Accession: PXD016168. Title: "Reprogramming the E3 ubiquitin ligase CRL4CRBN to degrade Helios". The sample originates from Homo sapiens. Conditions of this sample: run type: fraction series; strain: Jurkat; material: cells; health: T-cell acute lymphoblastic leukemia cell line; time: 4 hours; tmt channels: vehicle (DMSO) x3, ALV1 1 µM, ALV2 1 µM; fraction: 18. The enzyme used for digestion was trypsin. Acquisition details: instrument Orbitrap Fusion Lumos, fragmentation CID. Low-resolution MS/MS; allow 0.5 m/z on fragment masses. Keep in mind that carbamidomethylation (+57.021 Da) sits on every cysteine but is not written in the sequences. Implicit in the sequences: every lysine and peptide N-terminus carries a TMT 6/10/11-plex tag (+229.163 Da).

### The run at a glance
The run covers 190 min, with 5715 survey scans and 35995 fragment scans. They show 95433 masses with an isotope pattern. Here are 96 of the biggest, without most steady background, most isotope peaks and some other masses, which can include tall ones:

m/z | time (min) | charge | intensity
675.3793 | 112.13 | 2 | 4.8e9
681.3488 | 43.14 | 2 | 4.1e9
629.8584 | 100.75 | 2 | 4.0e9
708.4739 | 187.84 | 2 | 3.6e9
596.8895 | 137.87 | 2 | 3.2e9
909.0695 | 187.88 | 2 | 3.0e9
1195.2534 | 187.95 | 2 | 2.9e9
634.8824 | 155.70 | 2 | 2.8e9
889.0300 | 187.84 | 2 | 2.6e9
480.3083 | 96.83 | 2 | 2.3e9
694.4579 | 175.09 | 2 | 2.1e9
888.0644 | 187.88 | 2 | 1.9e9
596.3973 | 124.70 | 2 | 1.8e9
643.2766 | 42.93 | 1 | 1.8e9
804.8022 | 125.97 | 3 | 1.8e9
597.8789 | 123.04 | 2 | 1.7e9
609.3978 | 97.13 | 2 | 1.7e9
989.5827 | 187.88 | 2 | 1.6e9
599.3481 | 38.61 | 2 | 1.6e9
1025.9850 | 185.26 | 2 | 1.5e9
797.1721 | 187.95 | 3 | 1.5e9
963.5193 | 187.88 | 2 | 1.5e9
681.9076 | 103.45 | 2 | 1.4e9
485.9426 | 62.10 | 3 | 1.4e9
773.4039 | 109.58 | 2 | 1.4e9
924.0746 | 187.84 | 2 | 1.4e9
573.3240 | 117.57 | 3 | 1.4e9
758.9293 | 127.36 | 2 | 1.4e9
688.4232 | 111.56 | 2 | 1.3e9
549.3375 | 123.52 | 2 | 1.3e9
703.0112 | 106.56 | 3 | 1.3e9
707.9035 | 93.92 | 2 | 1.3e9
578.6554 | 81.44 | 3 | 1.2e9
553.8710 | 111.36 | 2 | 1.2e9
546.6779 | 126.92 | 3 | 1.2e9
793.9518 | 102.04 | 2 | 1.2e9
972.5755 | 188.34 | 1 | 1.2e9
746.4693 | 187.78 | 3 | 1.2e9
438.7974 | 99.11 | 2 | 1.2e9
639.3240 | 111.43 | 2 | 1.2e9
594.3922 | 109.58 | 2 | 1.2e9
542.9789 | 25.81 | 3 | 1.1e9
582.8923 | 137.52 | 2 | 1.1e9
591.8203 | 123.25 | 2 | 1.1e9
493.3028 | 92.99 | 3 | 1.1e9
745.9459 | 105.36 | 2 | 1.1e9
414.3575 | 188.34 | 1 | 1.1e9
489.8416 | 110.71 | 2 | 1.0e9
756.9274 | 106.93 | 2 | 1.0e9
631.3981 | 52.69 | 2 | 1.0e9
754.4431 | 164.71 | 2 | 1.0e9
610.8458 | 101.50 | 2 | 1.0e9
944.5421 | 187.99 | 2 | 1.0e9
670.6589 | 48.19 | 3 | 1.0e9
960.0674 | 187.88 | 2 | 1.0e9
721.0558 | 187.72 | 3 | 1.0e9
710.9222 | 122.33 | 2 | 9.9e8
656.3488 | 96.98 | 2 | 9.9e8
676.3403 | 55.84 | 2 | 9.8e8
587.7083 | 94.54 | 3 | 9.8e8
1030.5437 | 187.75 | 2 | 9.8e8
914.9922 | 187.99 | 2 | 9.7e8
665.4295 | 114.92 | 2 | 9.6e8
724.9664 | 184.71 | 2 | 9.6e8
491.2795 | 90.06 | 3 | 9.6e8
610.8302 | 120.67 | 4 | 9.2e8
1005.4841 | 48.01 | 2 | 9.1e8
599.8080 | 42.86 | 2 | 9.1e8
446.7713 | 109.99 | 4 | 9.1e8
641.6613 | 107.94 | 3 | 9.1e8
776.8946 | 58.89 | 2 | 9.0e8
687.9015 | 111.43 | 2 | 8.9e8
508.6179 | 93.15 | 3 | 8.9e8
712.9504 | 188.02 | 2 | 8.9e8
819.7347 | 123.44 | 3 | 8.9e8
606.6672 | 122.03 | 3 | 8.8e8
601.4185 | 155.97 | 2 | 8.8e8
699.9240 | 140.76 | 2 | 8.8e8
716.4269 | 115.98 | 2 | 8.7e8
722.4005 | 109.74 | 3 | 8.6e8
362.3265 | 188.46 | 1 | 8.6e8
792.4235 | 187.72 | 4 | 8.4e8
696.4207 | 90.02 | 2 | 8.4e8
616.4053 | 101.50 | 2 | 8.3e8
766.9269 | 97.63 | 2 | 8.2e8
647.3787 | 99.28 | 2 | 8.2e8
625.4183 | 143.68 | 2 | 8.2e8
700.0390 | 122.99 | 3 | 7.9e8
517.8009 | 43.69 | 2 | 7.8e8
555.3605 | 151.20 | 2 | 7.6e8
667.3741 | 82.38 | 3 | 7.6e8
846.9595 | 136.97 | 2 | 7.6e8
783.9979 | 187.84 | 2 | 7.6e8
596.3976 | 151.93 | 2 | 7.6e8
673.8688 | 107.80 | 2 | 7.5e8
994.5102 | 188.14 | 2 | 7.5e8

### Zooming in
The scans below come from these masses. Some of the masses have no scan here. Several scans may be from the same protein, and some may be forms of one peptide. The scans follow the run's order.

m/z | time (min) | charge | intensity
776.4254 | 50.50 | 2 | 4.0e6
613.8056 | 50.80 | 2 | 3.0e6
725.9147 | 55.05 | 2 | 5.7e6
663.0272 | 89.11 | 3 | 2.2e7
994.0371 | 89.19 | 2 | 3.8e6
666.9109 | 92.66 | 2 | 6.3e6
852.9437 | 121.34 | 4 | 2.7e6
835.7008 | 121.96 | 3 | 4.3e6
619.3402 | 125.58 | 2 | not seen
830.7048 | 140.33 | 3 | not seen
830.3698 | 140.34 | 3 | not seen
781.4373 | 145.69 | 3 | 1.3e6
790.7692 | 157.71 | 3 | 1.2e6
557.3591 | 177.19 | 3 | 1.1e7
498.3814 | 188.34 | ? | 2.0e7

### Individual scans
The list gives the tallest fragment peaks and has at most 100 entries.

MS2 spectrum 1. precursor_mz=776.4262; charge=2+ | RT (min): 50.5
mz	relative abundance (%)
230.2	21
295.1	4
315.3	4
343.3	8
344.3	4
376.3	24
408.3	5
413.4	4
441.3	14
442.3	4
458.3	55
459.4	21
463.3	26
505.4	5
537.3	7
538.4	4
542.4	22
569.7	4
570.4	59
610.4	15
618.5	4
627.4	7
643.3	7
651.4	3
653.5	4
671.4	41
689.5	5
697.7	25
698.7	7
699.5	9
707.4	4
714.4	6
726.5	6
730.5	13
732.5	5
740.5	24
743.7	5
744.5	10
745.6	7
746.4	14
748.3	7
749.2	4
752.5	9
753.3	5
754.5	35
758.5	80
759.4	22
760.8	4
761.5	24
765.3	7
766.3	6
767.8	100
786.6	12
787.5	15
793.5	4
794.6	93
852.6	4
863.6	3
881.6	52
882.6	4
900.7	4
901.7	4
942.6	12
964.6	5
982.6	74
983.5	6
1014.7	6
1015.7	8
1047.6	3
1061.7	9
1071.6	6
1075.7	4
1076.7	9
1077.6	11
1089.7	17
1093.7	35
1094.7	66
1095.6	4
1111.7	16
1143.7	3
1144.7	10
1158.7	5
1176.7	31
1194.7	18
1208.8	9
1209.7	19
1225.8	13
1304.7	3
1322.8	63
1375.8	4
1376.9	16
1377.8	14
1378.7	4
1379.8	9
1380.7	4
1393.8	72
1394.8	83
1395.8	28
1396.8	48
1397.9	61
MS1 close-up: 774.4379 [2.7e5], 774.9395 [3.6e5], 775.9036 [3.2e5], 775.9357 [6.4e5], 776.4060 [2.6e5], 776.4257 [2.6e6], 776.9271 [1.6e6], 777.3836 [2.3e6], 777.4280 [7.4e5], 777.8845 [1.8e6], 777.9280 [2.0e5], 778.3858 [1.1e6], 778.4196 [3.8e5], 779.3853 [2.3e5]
Candidate: PNETSPSFSK (prob. 99%)
Protein: Ataxin-2 (ATXN2, Q99700)
Peak identities: 376.3: y1 +K | 463.3: y2 +S | 610.4: y3 +F | 697.7: y4 +S | 794.6: y5 +P | 881.6: y6 +S | 982.6: y7 +T | 1111.7: y8 +E | 1225.8: y9 +N | 441.3: b2 +PN | 570.4: b3 +E | 671.4: b4 +T | 758.5: b5 +S | 942.6: b7 +PS | 1089.7: b8 +F | 1176.7: b9 +S | 863.6: y6-18 | 964.6: y7-18 | 653.5: b4-18 | 740.5: b5-18 | 1071.6: b8-18 | 1158.7: b9-18 | 413.4: a2 | 542.4: a3 | 730.5: a5 | 1061.7: a8 | 767.8: p-18^2+ | 442.3: b2 isotope | 698.7: y4 isotope | 759.4: b5 isotope | 882.6: y6 isotope | 983.5: y7 isotope

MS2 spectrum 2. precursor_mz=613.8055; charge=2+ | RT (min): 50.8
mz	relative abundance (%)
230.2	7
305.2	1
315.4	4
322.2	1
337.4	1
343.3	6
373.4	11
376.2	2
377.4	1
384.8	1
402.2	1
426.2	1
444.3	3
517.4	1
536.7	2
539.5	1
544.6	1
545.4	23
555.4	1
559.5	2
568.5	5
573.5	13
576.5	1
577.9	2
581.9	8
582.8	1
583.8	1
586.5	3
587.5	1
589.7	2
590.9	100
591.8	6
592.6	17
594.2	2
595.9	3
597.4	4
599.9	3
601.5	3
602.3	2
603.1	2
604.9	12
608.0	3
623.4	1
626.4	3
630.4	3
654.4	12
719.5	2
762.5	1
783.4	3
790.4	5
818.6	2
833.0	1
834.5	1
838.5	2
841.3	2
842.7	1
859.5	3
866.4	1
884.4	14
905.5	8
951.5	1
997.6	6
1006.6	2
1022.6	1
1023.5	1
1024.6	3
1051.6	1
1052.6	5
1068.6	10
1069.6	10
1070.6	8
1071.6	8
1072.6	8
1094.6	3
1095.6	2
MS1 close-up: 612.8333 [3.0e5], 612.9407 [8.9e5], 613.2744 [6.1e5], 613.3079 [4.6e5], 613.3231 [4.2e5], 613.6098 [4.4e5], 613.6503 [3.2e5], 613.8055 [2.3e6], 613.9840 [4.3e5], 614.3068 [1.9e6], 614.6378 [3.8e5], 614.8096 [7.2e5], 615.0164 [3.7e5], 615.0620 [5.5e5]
Candidate: LTEGCS[+27.9949]FR (prob. 90%)
Protein: Small ribosomal subunit protein eS27 (RPS27, P42677) (or a close relative)
Peak identities: 597.4: y4 | 654.4: y5 +G | 783.4: y6 +E | 884.4: y7 +T | 343.3: b1 +L | 444.3: b2 +T | 573.5: b3 +E | 630.4: b4 +G | 790.4: b5 +C | 905.5: b6 +S[+27.9949] | 1052.6: b7 +F | 315.4: a1 | 545.4: a3 | 1024.6: a7 | 604.9: p-18^2+

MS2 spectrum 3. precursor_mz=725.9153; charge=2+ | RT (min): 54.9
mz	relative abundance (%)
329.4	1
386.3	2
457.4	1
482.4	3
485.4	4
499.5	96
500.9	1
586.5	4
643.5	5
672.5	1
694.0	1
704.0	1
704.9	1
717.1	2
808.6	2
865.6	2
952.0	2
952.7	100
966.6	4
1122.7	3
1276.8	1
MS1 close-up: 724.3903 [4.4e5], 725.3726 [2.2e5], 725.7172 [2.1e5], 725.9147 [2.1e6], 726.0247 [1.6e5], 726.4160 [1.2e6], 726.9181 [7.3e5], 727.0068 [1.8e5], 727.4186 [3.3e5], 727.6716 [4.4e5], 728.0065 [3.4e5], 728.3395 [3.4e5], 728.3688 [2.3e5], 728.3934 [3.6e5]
Candidate: VGVTGPPDPQVR (prob. 99%)
Protein: Histone acetyltransferase KAT6A (KAT6A, Q92794)
Peak identities: 499.5: y4 | 808.6: y7 +PPD | 865.6: y8 +G | 966.6: y9 +T | 1122.7: y11 +GV | 329.4: b1 +V | 386.3: b2 +G | 485.4: b3 +V | 586.5: b4 +T | 643.5: b5 +G | 952.7: b8 +PPD | 1276.8: b11 +PQV | 482.4: y4-17 | 457.4: a3

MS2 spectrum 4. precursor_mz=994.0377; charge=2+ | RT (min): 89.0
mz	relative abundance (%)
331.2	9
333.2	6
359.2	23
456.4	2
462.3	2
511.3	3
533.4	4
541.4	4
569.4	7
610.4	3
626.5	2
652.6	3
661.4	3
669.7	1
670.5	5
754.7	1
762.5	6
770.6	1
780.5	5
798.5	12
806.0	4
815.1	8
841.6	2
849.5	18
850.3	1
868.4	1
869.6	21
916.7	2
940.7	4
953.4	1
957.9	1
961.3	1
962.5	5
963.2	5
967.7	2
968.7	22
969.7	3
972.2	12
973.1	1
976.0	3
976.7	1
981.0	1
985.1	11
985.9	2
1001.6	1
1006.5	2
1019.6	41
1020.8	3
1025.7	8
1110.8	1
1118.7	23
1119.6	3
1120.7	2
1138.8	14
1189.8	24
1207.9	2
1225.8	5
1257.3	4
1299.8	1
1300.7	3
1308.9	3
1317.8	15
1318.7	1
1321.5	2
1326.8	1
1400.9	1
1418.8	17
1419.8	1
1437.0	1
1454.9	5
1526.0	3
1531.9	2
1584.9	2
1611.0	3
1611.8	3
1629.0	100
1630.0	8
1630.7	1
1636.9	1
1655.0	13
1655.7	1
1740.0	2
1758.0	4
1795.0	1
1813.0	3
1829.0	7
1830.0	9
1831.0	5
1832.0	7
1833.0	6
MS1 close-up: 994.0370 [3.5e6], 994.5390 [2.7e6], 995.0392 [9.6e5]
Candidate: EPLTQAVGLSTQAEGTR (prob. 99%)
Protein: Nucleoporin NUP188 (NUP188, Q5SRE5)
Peak identities: 333.2: y3 +GTR | 462.3: y4 +E | 533.4: y5 +A | 661.4: y6 +Q | 762.5: y7 +T | 849.5: y8 +S | 962.5: y9 +L | 1019.6: y10 +G | 1118.7: y11 +V | 1189.8: y12 +A | 1317.8: y13 +Q | 1418.8: y14 +T | 1531.9: y15 +L | 1629.0: y16 +P | 815.1: y16^2+ | 359.2: b1 +E | 456.4: b2 +P | 569.4: b3 +L | 670.5: b4 +T | 798.5: b5 +Q | 869.6: b6 +A | 968.7: b7 +V | 1025.7: b8 +G | 1138.8: b9 +L | 1225.8: b10 +S | 1326.8: b11 +T | 1454.9: b12 +Q | 1526.0: b13 +A | 1655.0: b14 +E | 1813.0: b16 +GT | 1300.7: y13-17 | 1611.0: y16-18 | 652.6: b4-18 | 780.5: b5-18 | 1308.9: b11-18 | 1636.9: b14-18 | 331.2: a1 | 541.4: a3 | 841.6: a6 | 940.7: a7 | 985.1: p-18^2+ | 969.7: b7 isotope | 1020.8: y10 isotope | 1119.6: y11 isotope | 1318.7: y13 isotope | 1419.8: y14 isotope | 1630.0: y16 isotope

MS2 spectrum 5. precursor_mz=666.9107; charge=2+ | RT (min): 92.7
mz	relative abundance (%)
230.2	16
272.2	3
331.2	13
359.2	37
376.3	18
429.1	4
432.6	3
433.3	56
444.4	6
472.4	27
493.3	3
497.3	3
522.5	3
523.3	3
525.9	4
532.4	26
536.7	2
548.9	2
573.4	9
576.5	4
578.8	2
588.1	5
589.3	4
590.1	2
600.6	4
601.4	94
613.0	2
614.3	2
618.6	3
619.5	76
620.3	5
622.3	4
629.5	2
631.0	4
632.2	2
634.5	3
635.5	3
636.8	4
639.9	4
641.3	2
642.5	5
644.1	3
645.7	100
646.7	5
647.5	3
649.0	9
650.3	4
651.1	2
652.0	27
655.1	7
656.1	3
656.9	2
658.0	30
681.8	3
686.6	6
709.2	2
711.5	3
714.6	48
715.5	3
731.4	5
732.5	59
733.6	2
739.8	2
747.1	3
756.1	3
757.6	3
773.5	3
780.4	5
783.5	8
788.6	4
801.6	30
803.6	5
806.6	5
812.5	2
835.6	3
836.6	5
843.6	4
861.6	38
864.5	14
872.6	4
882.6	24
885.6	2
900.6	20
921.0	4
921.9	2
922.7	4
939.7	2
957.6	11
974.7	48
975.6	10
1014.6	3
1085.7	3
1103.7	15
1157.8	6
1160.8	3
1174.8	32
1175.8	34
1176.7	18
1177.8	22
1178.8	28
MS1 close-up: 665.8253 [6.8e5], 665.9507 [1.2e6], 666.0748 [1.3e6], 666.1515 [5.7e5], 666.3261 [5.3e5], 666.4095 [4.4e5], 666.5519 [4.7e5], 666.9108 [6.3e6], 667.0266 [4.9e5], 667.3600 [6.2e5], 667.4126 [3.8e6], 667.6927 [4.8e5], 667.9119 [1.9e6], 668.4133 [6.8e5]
Candidate: ELEISVGK (prob. 99%)
Protein: Histone acetyltransferase KAT6A (KAT6A, Q92794)
Peak identities: 376.3: y1 +K | 433.3: y2 +G | 532.4: y3 +V | 619.5: y4 +S | 732.5: y5 +I | 861.6: y6 +E | 974.7: y7 +L | 359.2: b1 +E | 472.4: b2 +L | 601.4: b3 +E | 714.6: b4 +I | 801.6: b5 +S | 900.6: b6 +V | 957.6: b7 +G | 843.6: y6-18 | 783.5: b5-18 | 882.6: b6-18 | 939.7: b7-18 | 331.2: a1 | 444.4: a2 | 573.4: a3 | 872.6: a6 | 658.0: p-18^2+ | 620.3: y4 isotope | 733.6: y5 isotope | 975.6: y7 isotope

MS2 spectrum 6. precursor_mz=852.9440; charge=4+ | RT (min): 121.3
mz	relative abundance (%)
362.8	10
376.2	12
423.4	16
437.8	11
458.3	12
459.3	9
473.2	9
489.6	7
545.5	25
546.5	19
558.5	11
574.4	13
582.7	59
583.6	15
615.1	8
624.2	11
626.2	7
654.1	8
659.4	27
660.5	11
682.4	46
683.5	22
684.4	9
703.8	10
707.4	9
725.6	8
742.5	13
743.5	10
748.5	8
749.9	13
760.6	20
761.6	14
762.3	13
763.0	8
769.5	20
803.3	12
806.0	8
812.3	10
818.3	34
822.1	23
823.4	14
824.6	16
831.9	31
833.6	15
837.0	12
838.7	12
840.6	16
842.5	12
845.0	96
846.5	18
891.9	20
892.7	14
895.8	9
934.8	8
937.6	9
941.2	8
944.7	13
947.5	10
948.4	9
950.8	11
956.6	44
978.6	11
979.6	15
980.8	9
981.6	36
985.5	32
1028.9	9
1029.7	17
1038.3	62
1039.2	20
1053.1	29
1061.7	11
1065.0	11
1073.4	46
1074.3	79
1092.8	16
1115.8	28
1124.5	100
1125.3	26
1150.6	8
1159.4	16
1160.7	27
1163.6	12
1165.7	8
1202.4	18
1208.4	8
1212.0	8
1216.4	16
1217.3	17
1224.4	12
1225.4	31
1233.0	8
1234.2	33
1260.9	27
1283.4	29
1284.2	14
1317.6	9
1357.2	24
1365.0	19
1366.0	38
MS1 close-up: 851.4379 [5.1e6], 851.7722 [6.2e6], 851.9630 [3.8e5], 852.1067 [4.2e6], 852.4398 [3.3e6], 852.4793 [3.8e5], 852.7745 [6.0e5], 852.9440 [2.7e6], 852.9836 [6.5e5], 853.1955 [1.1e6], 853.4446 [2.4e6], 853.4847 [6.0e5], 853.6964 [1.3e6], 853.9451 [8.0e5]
Candidate: LNTTTMSNATANSSIRPIFGGTVYHSPVSR (prob. 99%)
Protein: Protein regulator of cytokinesis 1 (PRC1, O43663)
Peak identities: 458.3: y4 | 545.5: y5 +S | 682.4: y6 +H | 944.7: y8 +VY | 837.0: y15^2+ | 1073.4: y20^2+ | 1216.4: y23^2+ +NAT | 659.4: b4 | 760.6: b5 +T | 978.6: b7 +MS | 1163.6: b9 +NA | 725.6: b12^2+ +TAN | 1233.0: b22^2+ | 742.5: b5-18 | 558.5: b3 or y15^3+ | 1159.4: y22^2+ or y11 | 660.5: b4 isotope | 683.5: y6 isotope

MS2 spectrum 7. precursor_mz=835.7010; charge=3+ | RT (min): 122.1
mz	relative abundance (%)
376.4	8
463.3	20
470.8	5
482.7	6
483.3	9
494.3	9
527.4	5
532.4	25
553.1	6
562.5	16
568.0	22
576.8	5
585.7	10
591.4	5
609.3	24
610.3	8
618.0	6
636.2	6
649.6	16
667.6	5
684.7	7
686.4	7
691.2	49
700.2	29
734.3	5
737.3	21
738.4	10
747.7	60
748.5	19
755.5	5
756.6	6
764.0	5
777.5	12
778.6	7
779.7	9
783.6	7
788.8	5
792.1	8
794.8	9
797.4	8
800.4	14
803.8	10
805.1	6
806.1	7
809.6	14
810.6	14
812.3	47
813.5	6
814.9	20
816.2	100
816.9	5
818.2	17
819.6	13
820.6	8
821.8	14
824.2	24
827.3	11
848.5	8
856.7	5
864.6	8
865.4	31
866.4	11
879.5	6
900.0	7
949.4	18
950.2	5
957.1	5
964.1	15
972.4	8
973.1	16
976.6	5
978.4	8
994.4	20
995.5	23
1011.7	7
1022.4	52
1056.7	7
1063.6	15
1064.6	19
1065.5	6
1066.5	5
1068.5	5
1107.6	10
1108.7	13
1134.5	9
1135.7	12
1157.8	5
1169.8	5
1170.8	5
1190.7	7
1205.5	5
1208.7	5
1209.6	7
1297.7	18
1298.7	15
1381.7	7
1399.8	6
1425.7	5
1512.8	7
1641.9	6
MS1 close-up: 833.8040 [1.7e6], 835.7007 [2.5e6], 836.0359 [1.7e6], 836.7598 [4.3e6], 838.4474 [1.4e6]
Candidate: DSEGCWVAYTLEQQDGM[+15.9949]DR (prob. 90%)
Protein: Integrin beta-2 (ITGB2, P05107)
Peak identities: 494.3: y4 | 609.3: y5 +D | 737.3: y6 +Q | 865.4: y7 +Q | 994.4: y8 +E | 1107.6: y9 +L | 1208.7: y10 +T | 686.4: y11^2+ +Y | 864.6: y14^2+ +WVA | 973.1: y16^2+ +GC | 1063.6: b7 | 532.4: b7^2+ | 1134.5: b8 +A | 568.0: b8^2+ | 1297.7: b9 +Y | 649.6: b9^2+ | 700.2: b10^2+ +T | 949.4: b14^2+ | 1108.7: b17^2+ +DGM[+15.9949] | 1425.7: y12-17 | 964.1: y16-18^2+ | 691.2: b10-18^2+ | 747.7: b11-18^2+ | 812.3: b12-18^2+ | 610.3: y5 isotope | 738.4: y6 isotope | 866.4: y7 isotope | 1298.7: b9 isotope

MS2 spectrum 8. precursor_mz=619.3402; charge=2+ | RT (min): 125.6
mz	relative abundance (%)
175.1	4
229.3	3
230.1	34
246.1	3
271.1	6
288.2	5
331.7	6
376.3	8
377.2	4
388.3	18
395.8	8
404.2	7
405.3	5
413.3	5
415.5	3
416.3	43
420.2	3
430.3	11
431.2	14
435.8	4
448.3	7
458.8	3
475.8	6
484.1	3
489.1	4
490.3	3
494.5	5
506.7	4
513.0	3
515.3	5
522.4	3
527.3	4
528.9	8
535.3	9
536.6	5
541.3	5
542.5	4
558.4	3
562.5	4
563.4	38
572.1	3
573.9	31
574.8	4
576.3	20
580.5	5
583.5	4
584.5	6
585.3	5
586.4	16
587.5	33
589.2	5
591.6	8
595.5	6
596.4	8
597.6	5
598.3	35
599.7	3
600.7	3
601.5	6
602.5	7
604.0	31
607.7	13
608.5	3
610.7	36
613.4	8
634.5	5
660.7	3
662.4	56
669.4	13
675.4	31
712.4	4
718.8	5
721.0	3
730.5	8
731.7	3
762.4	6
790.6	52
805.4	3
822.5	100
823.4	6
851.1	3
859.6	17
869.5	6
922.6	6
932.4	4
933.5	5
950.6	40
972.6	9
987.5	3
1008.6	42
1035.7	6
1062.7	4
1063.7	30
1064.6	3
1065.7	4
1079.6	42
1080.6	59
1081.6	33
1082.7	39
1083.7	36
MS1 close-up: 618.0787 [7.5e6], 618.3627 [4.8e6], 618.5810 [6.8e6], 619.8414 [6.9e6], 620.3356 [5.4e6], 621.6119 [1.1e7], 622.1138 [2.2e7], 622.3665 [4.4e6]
Candidate: WFVQCLR (prob. 99%)
Protein: Nucleoporin NUP188 (NUP188, Q5SRE5)
Peak identities: 175.1: y1 +R | 448.3: y3 +CL | 576.3: y4 +Q | 675.4: y5 +V | 822.5: y6 +F | 416.3: b1 +W | 563.4: b2 +F | 662.4: b3 +V | 790.6: b4 +Q | 950.6: b5 +C | 1063.7: b6 +L | 430.3: y3-18 | 431.2: y3-17 | 933.5: b5-17 | 388.3: a1 | 535.3: a2 | 634.5: a3 | 922.6: a5 | 610.7: p-18^2+ | 823.4: y6 isotope | 1064.6: b6 isotope

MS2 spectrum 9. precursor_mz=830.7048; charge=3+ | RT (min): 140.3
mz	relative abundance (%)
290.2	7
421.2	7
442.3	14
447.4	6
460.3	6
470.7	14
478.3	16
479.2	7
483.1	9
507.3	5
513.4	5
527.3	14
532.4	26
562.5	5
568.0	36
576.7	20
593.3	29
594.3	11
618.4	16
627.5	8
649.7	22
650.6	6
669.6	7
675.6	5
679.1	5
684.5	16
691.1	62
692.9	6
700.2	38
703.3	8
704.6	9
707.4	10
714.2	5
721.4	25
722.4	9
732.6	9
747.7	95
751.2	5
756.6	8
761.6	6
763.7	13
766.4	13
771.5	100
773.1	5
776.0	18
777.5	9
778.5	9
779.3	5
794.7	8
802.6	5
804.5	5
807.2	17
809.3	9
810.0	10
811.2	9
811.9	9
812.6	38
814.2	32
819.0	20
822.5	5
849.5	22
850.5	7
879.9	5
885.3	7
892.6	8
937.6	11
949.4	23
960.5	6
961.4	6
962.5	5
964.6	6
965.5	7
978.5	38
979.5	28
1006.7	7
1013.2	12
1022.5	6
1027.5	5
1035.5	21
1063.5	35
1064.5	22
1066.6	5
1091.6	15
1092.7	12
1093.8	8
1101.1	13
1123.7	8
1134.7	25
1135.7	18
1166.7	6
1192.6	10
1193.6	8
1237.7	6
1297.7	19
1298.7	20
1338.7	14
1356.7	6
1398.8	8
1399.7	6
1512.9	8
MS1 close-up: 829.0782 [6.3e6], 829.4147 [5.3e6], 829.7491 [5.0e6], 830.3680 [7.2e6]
Candidate: DSEGCWVAYTLEQQDGMDR selected as M+1 (prob. 95%)
Protein: Integrin beta-2 (ITGB2, P05107)
Peak identities: 290.2: y2 +DR | 421.2: y3 +M | 478.3: y4 +G | 593.3: y5 +D | 721.4: y6 +Q | 849.5: y7 +Q | 978.5: y8 +E | 1091.6: y9 +L | 1192.6: y10 +T | 763.7: y13^2+ +VAY | 618.4: b4 | 964.6: b6 +CW | 1063.5: b7 +V | 532.4: b7^2+ | 1134.7: b8 +A | 568.0: b8^2+ | 1297.7: b9 +Y | 649.7: b9^2+ | 1398.8: b10 +T | 700.2: b10^2+ | 756.6: b11^2+ +L | 1006.7: b15^2+ | 460.3: y4-18 | 703.3: y6-18 | 960.5: y8-18 | 691.1: b10-18^2+ | 747.7: b11-18^2+ | 479.2: y4 isotope | 594.3: y5 isotope | 722.4: y6 isotope | 850.5: y7 isotope | 979.5: y8 isotope | 1064.5: b7 isotope | 1092.7: y9 isotope | 1135.7: b8 isotope | 1193.6: y10 isotope | 1399.7: b10 isotope

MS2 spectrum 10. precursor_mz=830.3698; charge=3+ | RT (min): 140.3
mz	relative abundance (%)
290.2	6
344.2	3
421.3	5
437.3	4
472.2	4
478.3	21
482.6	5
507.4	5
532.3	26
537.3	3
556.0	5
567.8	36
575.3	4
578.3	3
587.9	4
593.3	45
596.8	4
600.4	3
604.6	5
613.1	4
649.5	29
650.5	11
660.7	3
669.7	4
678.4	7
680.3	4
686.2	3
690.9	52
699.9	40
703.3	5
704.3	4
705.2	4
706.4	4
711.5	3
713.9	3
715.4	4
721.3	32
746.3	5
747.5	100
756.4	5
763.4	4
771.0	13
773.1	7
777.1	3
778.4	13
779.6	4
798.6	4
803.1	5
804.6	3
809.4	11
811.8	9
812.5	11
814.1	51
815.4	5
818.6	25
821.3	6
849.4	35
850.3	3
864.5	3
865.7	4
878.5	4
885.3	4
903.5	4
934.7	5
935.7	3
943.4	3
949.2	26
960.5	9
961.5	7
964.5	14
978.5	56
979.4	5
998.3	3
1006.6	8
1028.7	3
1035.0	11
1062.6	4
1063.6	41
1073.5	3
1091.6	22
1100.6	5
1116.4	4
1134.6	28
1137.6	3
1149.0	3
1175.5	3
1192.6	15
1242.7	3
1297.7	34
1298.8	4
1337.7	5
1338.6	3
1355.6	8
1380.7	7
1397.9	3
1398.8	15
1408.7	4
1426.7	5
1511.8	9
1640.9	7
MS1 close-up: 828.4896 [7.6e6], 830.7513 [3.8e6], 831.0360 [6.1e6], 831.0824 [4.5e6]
Relative to scan 7, this peptide measures about 15.99 Da lighter. Shared peaks include scan 7's b7, b7^2+, b8, b8^2+, b9, b9^2+, b10^2+ and b14^2+. Shifted by that mass, divided by the ion's charge: scan 7's b17^2+ to 1100.6, y4 to 478.3, y5 to 593.3, y6 to 721.3, y7 to 849.4.
Candidate: DSEGCWVAYTLEQQDGMDR (prob. 99%)
Protein: Integrin beta-2 (ITGB2, P05107)
Peak identities: 290.2: y2 +DR | 421.3: y3 +M | 478.3: y4 +G | 593.3: y5 +D | 721.3: y6 +Q | 849.4: y7 +Q | 978.5: y8 +E | 1091.6: y9 +L | 1192.6: y10 +T | 596.8: y10^2+ | 1355.6: y11 +Y | 678.4: y11^2+ | 1426.7: y12 +A | 713.9: y12^2+ | 763.4: y13^2+ +V | 778.4: b5 | 964.5: b6 +W | 1063.6: b7 +V | 532.3: b7^2+ | 1134.6: b8 +A | 567.8: b8^2+ | 1297.7: b9 +Y | 649.5: b9^2+ | 1398.8: b10 +T | 699.9: b10^2+ | 1511.8: b11 +L | 756.4: b11^2+ | 1640.9: b12 +E | 949.2: b14^2+ +QQ | 1006.6: b15^2+ +D | 1035.0: b16^2+ +G | 1100.6: b17^2+ +M | 575.3: y5-18 | 960.5: y8-18 | 1337.7: y11-18 | 1408.7: y12-18 | 600.4: b4-18 | 1380.7: b10-18 | 690.9: b10-18^2+ | 747.5: b11-18^2+ | 779.6: b5 isotope | 850.3: y7 isotope | 979.4: y8 isotope | 1298.8: b9 isotope

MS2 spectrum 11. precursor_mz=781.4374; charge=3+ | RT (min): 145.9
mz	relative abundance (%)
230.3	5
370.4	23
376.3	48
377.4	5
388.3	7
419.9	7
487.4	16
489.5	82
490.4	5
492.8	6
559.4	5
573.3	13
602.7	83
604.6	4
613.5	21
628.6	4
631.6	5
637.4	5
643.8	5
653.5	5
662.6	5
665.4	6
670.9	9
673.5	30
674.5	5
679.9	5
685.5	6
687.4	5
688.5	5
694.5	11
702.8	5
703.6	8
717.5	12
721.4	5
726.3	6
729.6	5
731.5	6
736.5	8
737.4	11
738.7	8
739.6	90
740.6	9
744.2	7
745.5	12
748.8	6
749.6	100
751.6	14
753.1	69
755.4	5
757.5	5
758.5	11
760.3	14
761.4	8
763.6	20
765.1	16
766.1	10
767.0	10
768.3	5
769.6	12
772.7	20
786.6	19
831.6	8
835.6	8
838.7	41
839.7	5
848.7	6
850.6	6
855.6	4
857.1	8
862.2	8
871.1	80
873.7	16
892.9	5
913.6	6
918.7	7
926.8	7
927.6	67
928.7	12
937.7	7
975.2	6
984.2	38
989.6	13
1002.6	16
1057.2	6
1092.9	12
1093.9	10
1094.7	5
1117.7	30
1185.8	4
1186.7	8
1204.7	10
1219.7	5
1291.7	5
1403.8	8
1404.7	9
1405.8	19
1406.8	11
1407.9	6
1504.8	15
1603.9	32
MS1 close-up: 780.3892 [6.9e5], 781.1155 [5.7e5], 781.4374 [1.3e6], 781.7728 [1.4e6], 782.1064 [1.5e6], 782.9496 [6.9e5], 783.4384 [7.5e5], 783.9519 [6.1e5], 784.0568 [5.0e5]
Candidate: SAVGELSEDSSNVVHLIK (prob. 99%)
Protein: Integrin beta-2 (ITGB2, P05107)
Peak identities: 376.3: y1 +K | 489.5: y2 +I | 602.7: y3 +L | 739.6: y4 +H | 838.7: y5 +V | 419.9: y5^2+ | 937.7: y6 +V | 613.5: y9^2+ +SSN | 670.9: y10^2+ +D | 835.6: y13^2+ +LSE | 388.3: b2 +SA | 487.4: b3 +V | 673.5: b5 +GE | 786.6: b6 +L | 873.7: b7 +S | 1002.6: b8 +E | 1117.7: b9 +D | 559.4: b9^2+ | 1204.7: b10 +S | 1291.7: b11 +S | 1405.8: b12 +N | 703.6: b12^2+ | 1504.8: b13 +V | 753.1: b13^2+ | 1603.9: b14 +V | 871.1: b15^2+ +H | 927.6: b16^2+ +L | 984.2: b17^2+ +I | 604.6: y9-18^2+ | 855.6: b7-18 | 1186.7: b10-18 | 637.4: b11-18^2+ | 694.5: b12-18^2+ | 744.2: b13-18^2+ | 862.2: b15-18^2+ | 975.2: b17-18^2+ | 758.5: a6 | 370.4: b2-18 or y4^2+ | 377.4: y1 isotope | 490.4: y2 isotope | 674.5: b5 isotope | 740.6: y4 isotope | 839.7: y5 isotope | 1406.8: b12 isotope

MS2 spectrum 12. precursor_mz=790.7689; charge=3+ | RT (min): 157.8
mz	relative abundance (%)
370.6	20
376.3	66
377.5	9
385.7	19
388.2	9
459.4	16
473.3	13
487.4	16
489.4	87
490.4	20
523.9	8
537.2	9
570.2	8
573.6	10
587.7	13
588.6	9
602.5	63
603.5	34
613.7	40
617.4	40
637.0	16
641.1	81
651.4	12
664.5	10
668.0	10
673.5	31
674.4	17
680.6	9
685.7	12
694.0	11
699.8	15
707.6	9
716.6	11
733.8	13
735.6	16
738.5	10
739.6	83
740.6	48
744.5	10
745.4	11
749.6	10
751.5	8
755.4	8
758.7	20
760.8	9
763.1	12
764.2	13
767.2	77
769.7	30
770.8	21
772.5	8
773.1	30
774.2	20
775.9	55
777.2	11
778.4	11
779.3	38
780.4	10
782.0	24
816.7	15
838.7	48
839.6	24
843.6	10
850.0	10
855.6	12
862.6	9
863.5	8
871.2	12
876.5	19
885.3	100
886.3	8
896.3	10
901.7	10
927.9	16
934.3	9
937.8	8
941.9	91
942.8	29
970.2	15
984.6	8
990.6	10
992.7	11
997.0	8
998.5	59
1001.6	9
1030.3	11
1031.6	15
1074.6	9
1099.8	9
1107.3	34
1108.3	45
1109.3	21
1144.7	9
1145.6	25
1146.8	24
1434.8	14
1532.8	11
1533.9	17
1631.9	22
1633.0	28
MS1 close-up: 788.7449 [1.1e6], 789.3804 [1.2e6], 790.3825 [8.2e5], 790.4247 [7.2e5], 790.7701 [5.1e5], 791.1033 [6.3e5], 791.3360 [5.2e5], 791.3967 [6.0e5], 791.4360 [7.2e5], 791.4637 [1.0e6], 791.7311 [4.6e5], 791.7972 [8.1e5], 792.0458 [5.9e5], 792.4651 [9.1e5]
Compared with scan 11, the neutral mass is about 27.99 Da heavier. Recurring here: scan 11's b5, y1, y2, y3, y4, y5, y6 and y9^2+. Moved by the same mass, divided by the ion's charge: scan 11's b7 to 901.7, b9 to 1145.6, b9^2+ to 573.6, b13 to 1532.8, b13^2+ to 767.2.
Candidate: SAVGELS[+27.9949]EDSSNVVHLIK (prob. 70%)
Protein: Integrin beta-2 (ITGB2, P05107), if the peptide is right
Peak identities: 376.3: y1 +K | 489.4: y2 +I | 602.5: y3 +L | 739.6: y4 +H | 838.7: y5 +V | 937.8: y6 +V | 613.7: y9^2+ +SSN | 735.6: y11^2+ +ED | 487.4: b3 +SAV | 673.5: b5 +GE | 901.7: b7 +LS[+27.9949] | 1145.6: b9 +ED | 573.6: b9^2+ | 1532.8: b13 | 767.2: b13^2+ | 1631.9: b14 +V | 816.7: b14^2+ | 885.3: b15^2+ +H | 941.9: b16^2+ +L | 459.4: a3 | 377.5: y1 isotope | 490.4: y2 isotope | 674.4: b5 isotope | 740.6: y4 isotope | 839.6: y5 isotope

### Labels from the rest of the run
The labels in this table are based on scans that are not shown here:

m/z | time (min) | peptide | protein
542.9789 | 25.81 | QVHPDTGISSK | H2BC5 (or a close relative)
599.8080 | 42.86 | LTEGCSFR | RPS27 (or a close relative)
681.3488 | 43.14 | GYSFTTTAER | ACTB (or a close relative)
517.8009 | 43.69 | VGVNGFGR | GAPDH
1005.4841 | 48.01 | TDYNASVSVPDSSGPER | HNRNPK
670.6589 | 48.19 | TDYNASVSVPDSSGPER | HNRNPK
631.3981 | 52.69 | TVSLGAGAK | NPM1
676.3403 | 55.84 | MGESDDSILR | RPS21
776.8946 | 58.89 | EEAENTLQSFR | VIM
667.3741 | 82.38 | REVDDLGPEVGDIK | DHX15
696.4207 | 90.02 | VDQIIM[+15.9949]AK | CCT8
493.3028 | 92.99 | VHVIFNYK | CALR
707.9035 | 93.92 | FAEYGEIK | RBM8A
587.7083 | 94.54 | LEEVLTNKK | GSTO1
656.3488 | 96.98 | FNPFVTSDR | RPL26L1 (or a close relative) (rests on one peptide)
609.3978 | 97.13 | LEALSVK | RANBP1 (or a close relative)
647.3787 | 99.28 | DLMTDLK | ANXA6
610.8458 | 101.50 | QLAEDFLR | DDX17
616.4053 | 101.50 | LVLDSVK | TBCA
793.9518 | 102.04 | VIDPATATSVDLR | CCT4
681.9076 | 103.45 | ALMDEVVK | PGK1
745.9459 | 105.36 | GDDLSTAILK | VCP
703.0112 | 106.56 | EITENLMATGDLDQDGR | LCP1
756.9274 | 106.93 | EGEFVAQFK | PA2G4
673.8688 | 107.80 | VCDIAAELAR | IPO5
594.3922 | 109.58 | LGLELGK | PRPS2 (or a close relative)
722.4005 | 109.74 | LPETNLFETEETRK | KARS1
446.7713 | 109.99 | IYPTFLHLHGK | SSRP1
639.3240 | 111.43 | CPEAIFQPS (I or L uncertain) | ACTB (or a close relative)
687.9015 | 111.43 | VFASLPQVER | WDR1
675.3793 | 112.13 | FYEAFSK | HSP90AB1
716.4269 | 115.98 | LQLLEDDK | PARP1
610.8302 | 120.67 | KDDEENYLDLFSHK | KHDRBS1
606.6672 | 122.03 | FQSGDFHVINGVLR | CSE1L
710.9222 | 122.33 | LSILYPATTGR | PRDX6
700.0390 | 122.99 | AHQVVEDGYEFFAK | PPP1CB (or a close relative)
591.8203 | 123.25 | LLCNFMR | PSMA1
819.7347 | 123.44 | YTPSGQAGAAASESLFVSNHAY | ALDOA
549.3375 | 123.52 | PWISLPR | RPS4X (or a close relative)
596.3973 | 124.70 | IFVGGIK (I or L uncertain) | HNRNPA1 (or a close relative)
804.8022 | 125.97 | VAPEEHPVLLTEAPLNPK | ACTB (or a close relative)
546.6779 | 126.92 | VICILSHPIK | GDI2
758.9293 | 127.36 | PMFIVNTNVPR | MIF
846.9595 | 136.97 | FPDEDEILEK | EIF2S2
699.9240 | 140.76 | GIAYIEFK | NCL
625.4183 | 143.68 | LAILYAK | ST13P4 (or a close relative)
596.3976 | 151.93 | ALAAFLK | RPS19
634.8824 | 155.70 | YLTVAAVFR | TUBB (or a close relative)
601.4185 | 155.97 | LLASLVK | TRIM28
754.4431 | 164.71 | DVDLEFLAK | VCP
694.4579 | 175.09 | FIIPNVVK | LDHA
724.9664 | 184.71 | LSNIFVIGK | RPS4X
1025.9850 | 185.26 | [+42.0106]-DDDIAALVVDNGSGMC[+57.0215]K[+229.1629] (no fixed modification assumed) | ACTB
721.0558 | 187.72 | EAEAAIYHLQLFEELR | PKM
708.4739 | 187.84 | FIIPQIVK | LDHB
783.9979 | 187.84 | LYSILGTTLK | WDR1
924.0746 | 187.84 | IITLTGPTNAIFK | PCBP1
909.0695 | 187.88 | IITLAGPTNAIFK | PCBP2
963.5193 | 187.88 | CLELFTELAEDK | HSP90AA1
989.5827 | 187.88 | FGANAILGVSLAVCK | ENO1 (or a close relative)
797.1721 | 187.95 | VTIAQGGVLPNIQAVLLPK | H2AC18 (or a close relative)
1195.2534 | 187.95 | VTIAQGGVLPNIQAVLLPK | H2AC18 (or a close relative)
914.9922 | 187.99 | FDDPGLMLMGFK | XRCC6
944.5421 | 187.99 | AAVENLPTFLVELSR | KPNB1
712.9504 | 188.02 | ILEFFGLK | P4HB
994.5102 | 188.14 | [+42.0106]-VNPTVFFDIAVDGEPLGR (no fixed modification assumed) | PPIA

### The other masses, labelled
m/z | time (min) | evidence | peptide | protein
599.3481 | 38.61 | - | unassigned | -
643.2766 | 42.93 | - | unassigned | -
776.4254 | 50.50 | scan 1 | PNETSPSFSK | ATXN2
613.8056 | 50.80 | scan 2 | LTEGCS[+27.9949]FR | RPS27 (or a close relative)
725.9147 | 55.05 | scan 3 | VGVTGPPDPQVR | KAT6A
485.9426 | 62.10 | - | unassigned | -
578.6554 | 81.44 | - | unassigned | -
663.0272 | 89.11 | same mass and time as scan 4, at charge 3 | EPLTQAVGLSTQAEGTR | NUP188
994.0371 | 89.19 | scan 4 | EPLTQAVGLSTQAEGTR | NUP188
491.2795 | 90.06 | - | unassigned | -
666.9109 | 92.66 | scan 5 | ELEISVGK | KAT6A
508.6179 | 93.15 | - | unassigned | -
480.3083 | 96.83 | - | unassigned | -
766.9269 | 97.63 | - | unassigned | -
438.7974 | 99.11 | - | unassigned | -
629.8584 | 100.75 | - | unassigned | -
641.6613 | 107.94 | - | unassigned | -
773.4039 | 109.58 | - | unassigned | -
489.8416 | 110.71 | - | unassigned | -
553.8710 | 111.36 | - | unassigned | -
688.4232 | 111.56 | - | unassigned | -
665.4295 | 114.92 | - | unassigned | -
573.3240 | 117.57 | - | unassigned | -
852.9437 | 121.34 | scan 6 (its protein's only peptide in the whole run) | LNTTTMSNATANSSIRPIFGGTVYHSPVSR | PRC1 (rests on one peptide)
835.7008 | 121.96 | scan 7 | DSEGCWVAYTLEQQDGM[+15.9949]DR | ITGB2
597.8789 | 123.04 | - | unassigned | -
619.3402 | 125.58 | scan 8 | WFVQCLR | NUP188
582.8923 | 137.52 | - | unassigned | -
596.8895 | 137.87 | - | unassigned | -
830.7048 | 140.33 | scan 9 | DSEGCWVAYTLEQQDGMDR selected as M+1 | ITGB2
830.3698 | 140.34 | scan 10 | DSEGCWVAYTLEQQDGMDR | ITGB2
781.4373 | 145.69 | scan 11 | SAVGELSEDSSNVVHLIK | ITGB2
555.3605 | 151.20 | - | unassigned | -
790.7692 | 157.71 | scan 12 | SAVGELS[+27.9949]EDSSNVVHLIK (uncertain) | ITGB2, if the peptide is right
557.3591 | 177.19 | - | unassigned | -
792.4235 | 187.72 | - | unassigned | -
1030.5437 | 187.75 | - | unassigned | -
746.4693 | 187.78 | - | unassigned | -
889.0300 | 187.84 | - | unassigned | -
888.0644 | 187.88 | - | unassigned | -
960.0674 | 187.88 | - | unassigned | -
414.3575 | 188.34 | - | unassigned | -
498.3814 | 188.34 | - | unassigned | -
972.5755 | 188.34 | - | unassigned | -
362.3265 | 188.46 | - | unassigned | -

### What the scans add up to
- Scans 3 and 5: 2 peptides of Histone acetyltransferase KAT6A (KAT6A, Q92794). These scans cover residues 496-507 and 808-815 of its 2004 residues.
- Scans 4 and 8: 2 peptides of Nucleoporin NUP188 (NUP188, Q5SRE5). These scans cover residues 203-209 and 1629-1645 of its 1749 residues.
- Scans 7, 9, 10 and 11: 2 peptides of Integrin beta-2 (ITGB2, P05107). These scans cover residues 340-357 and 666-684 of its 769 residues. Scan 12 may belong here too.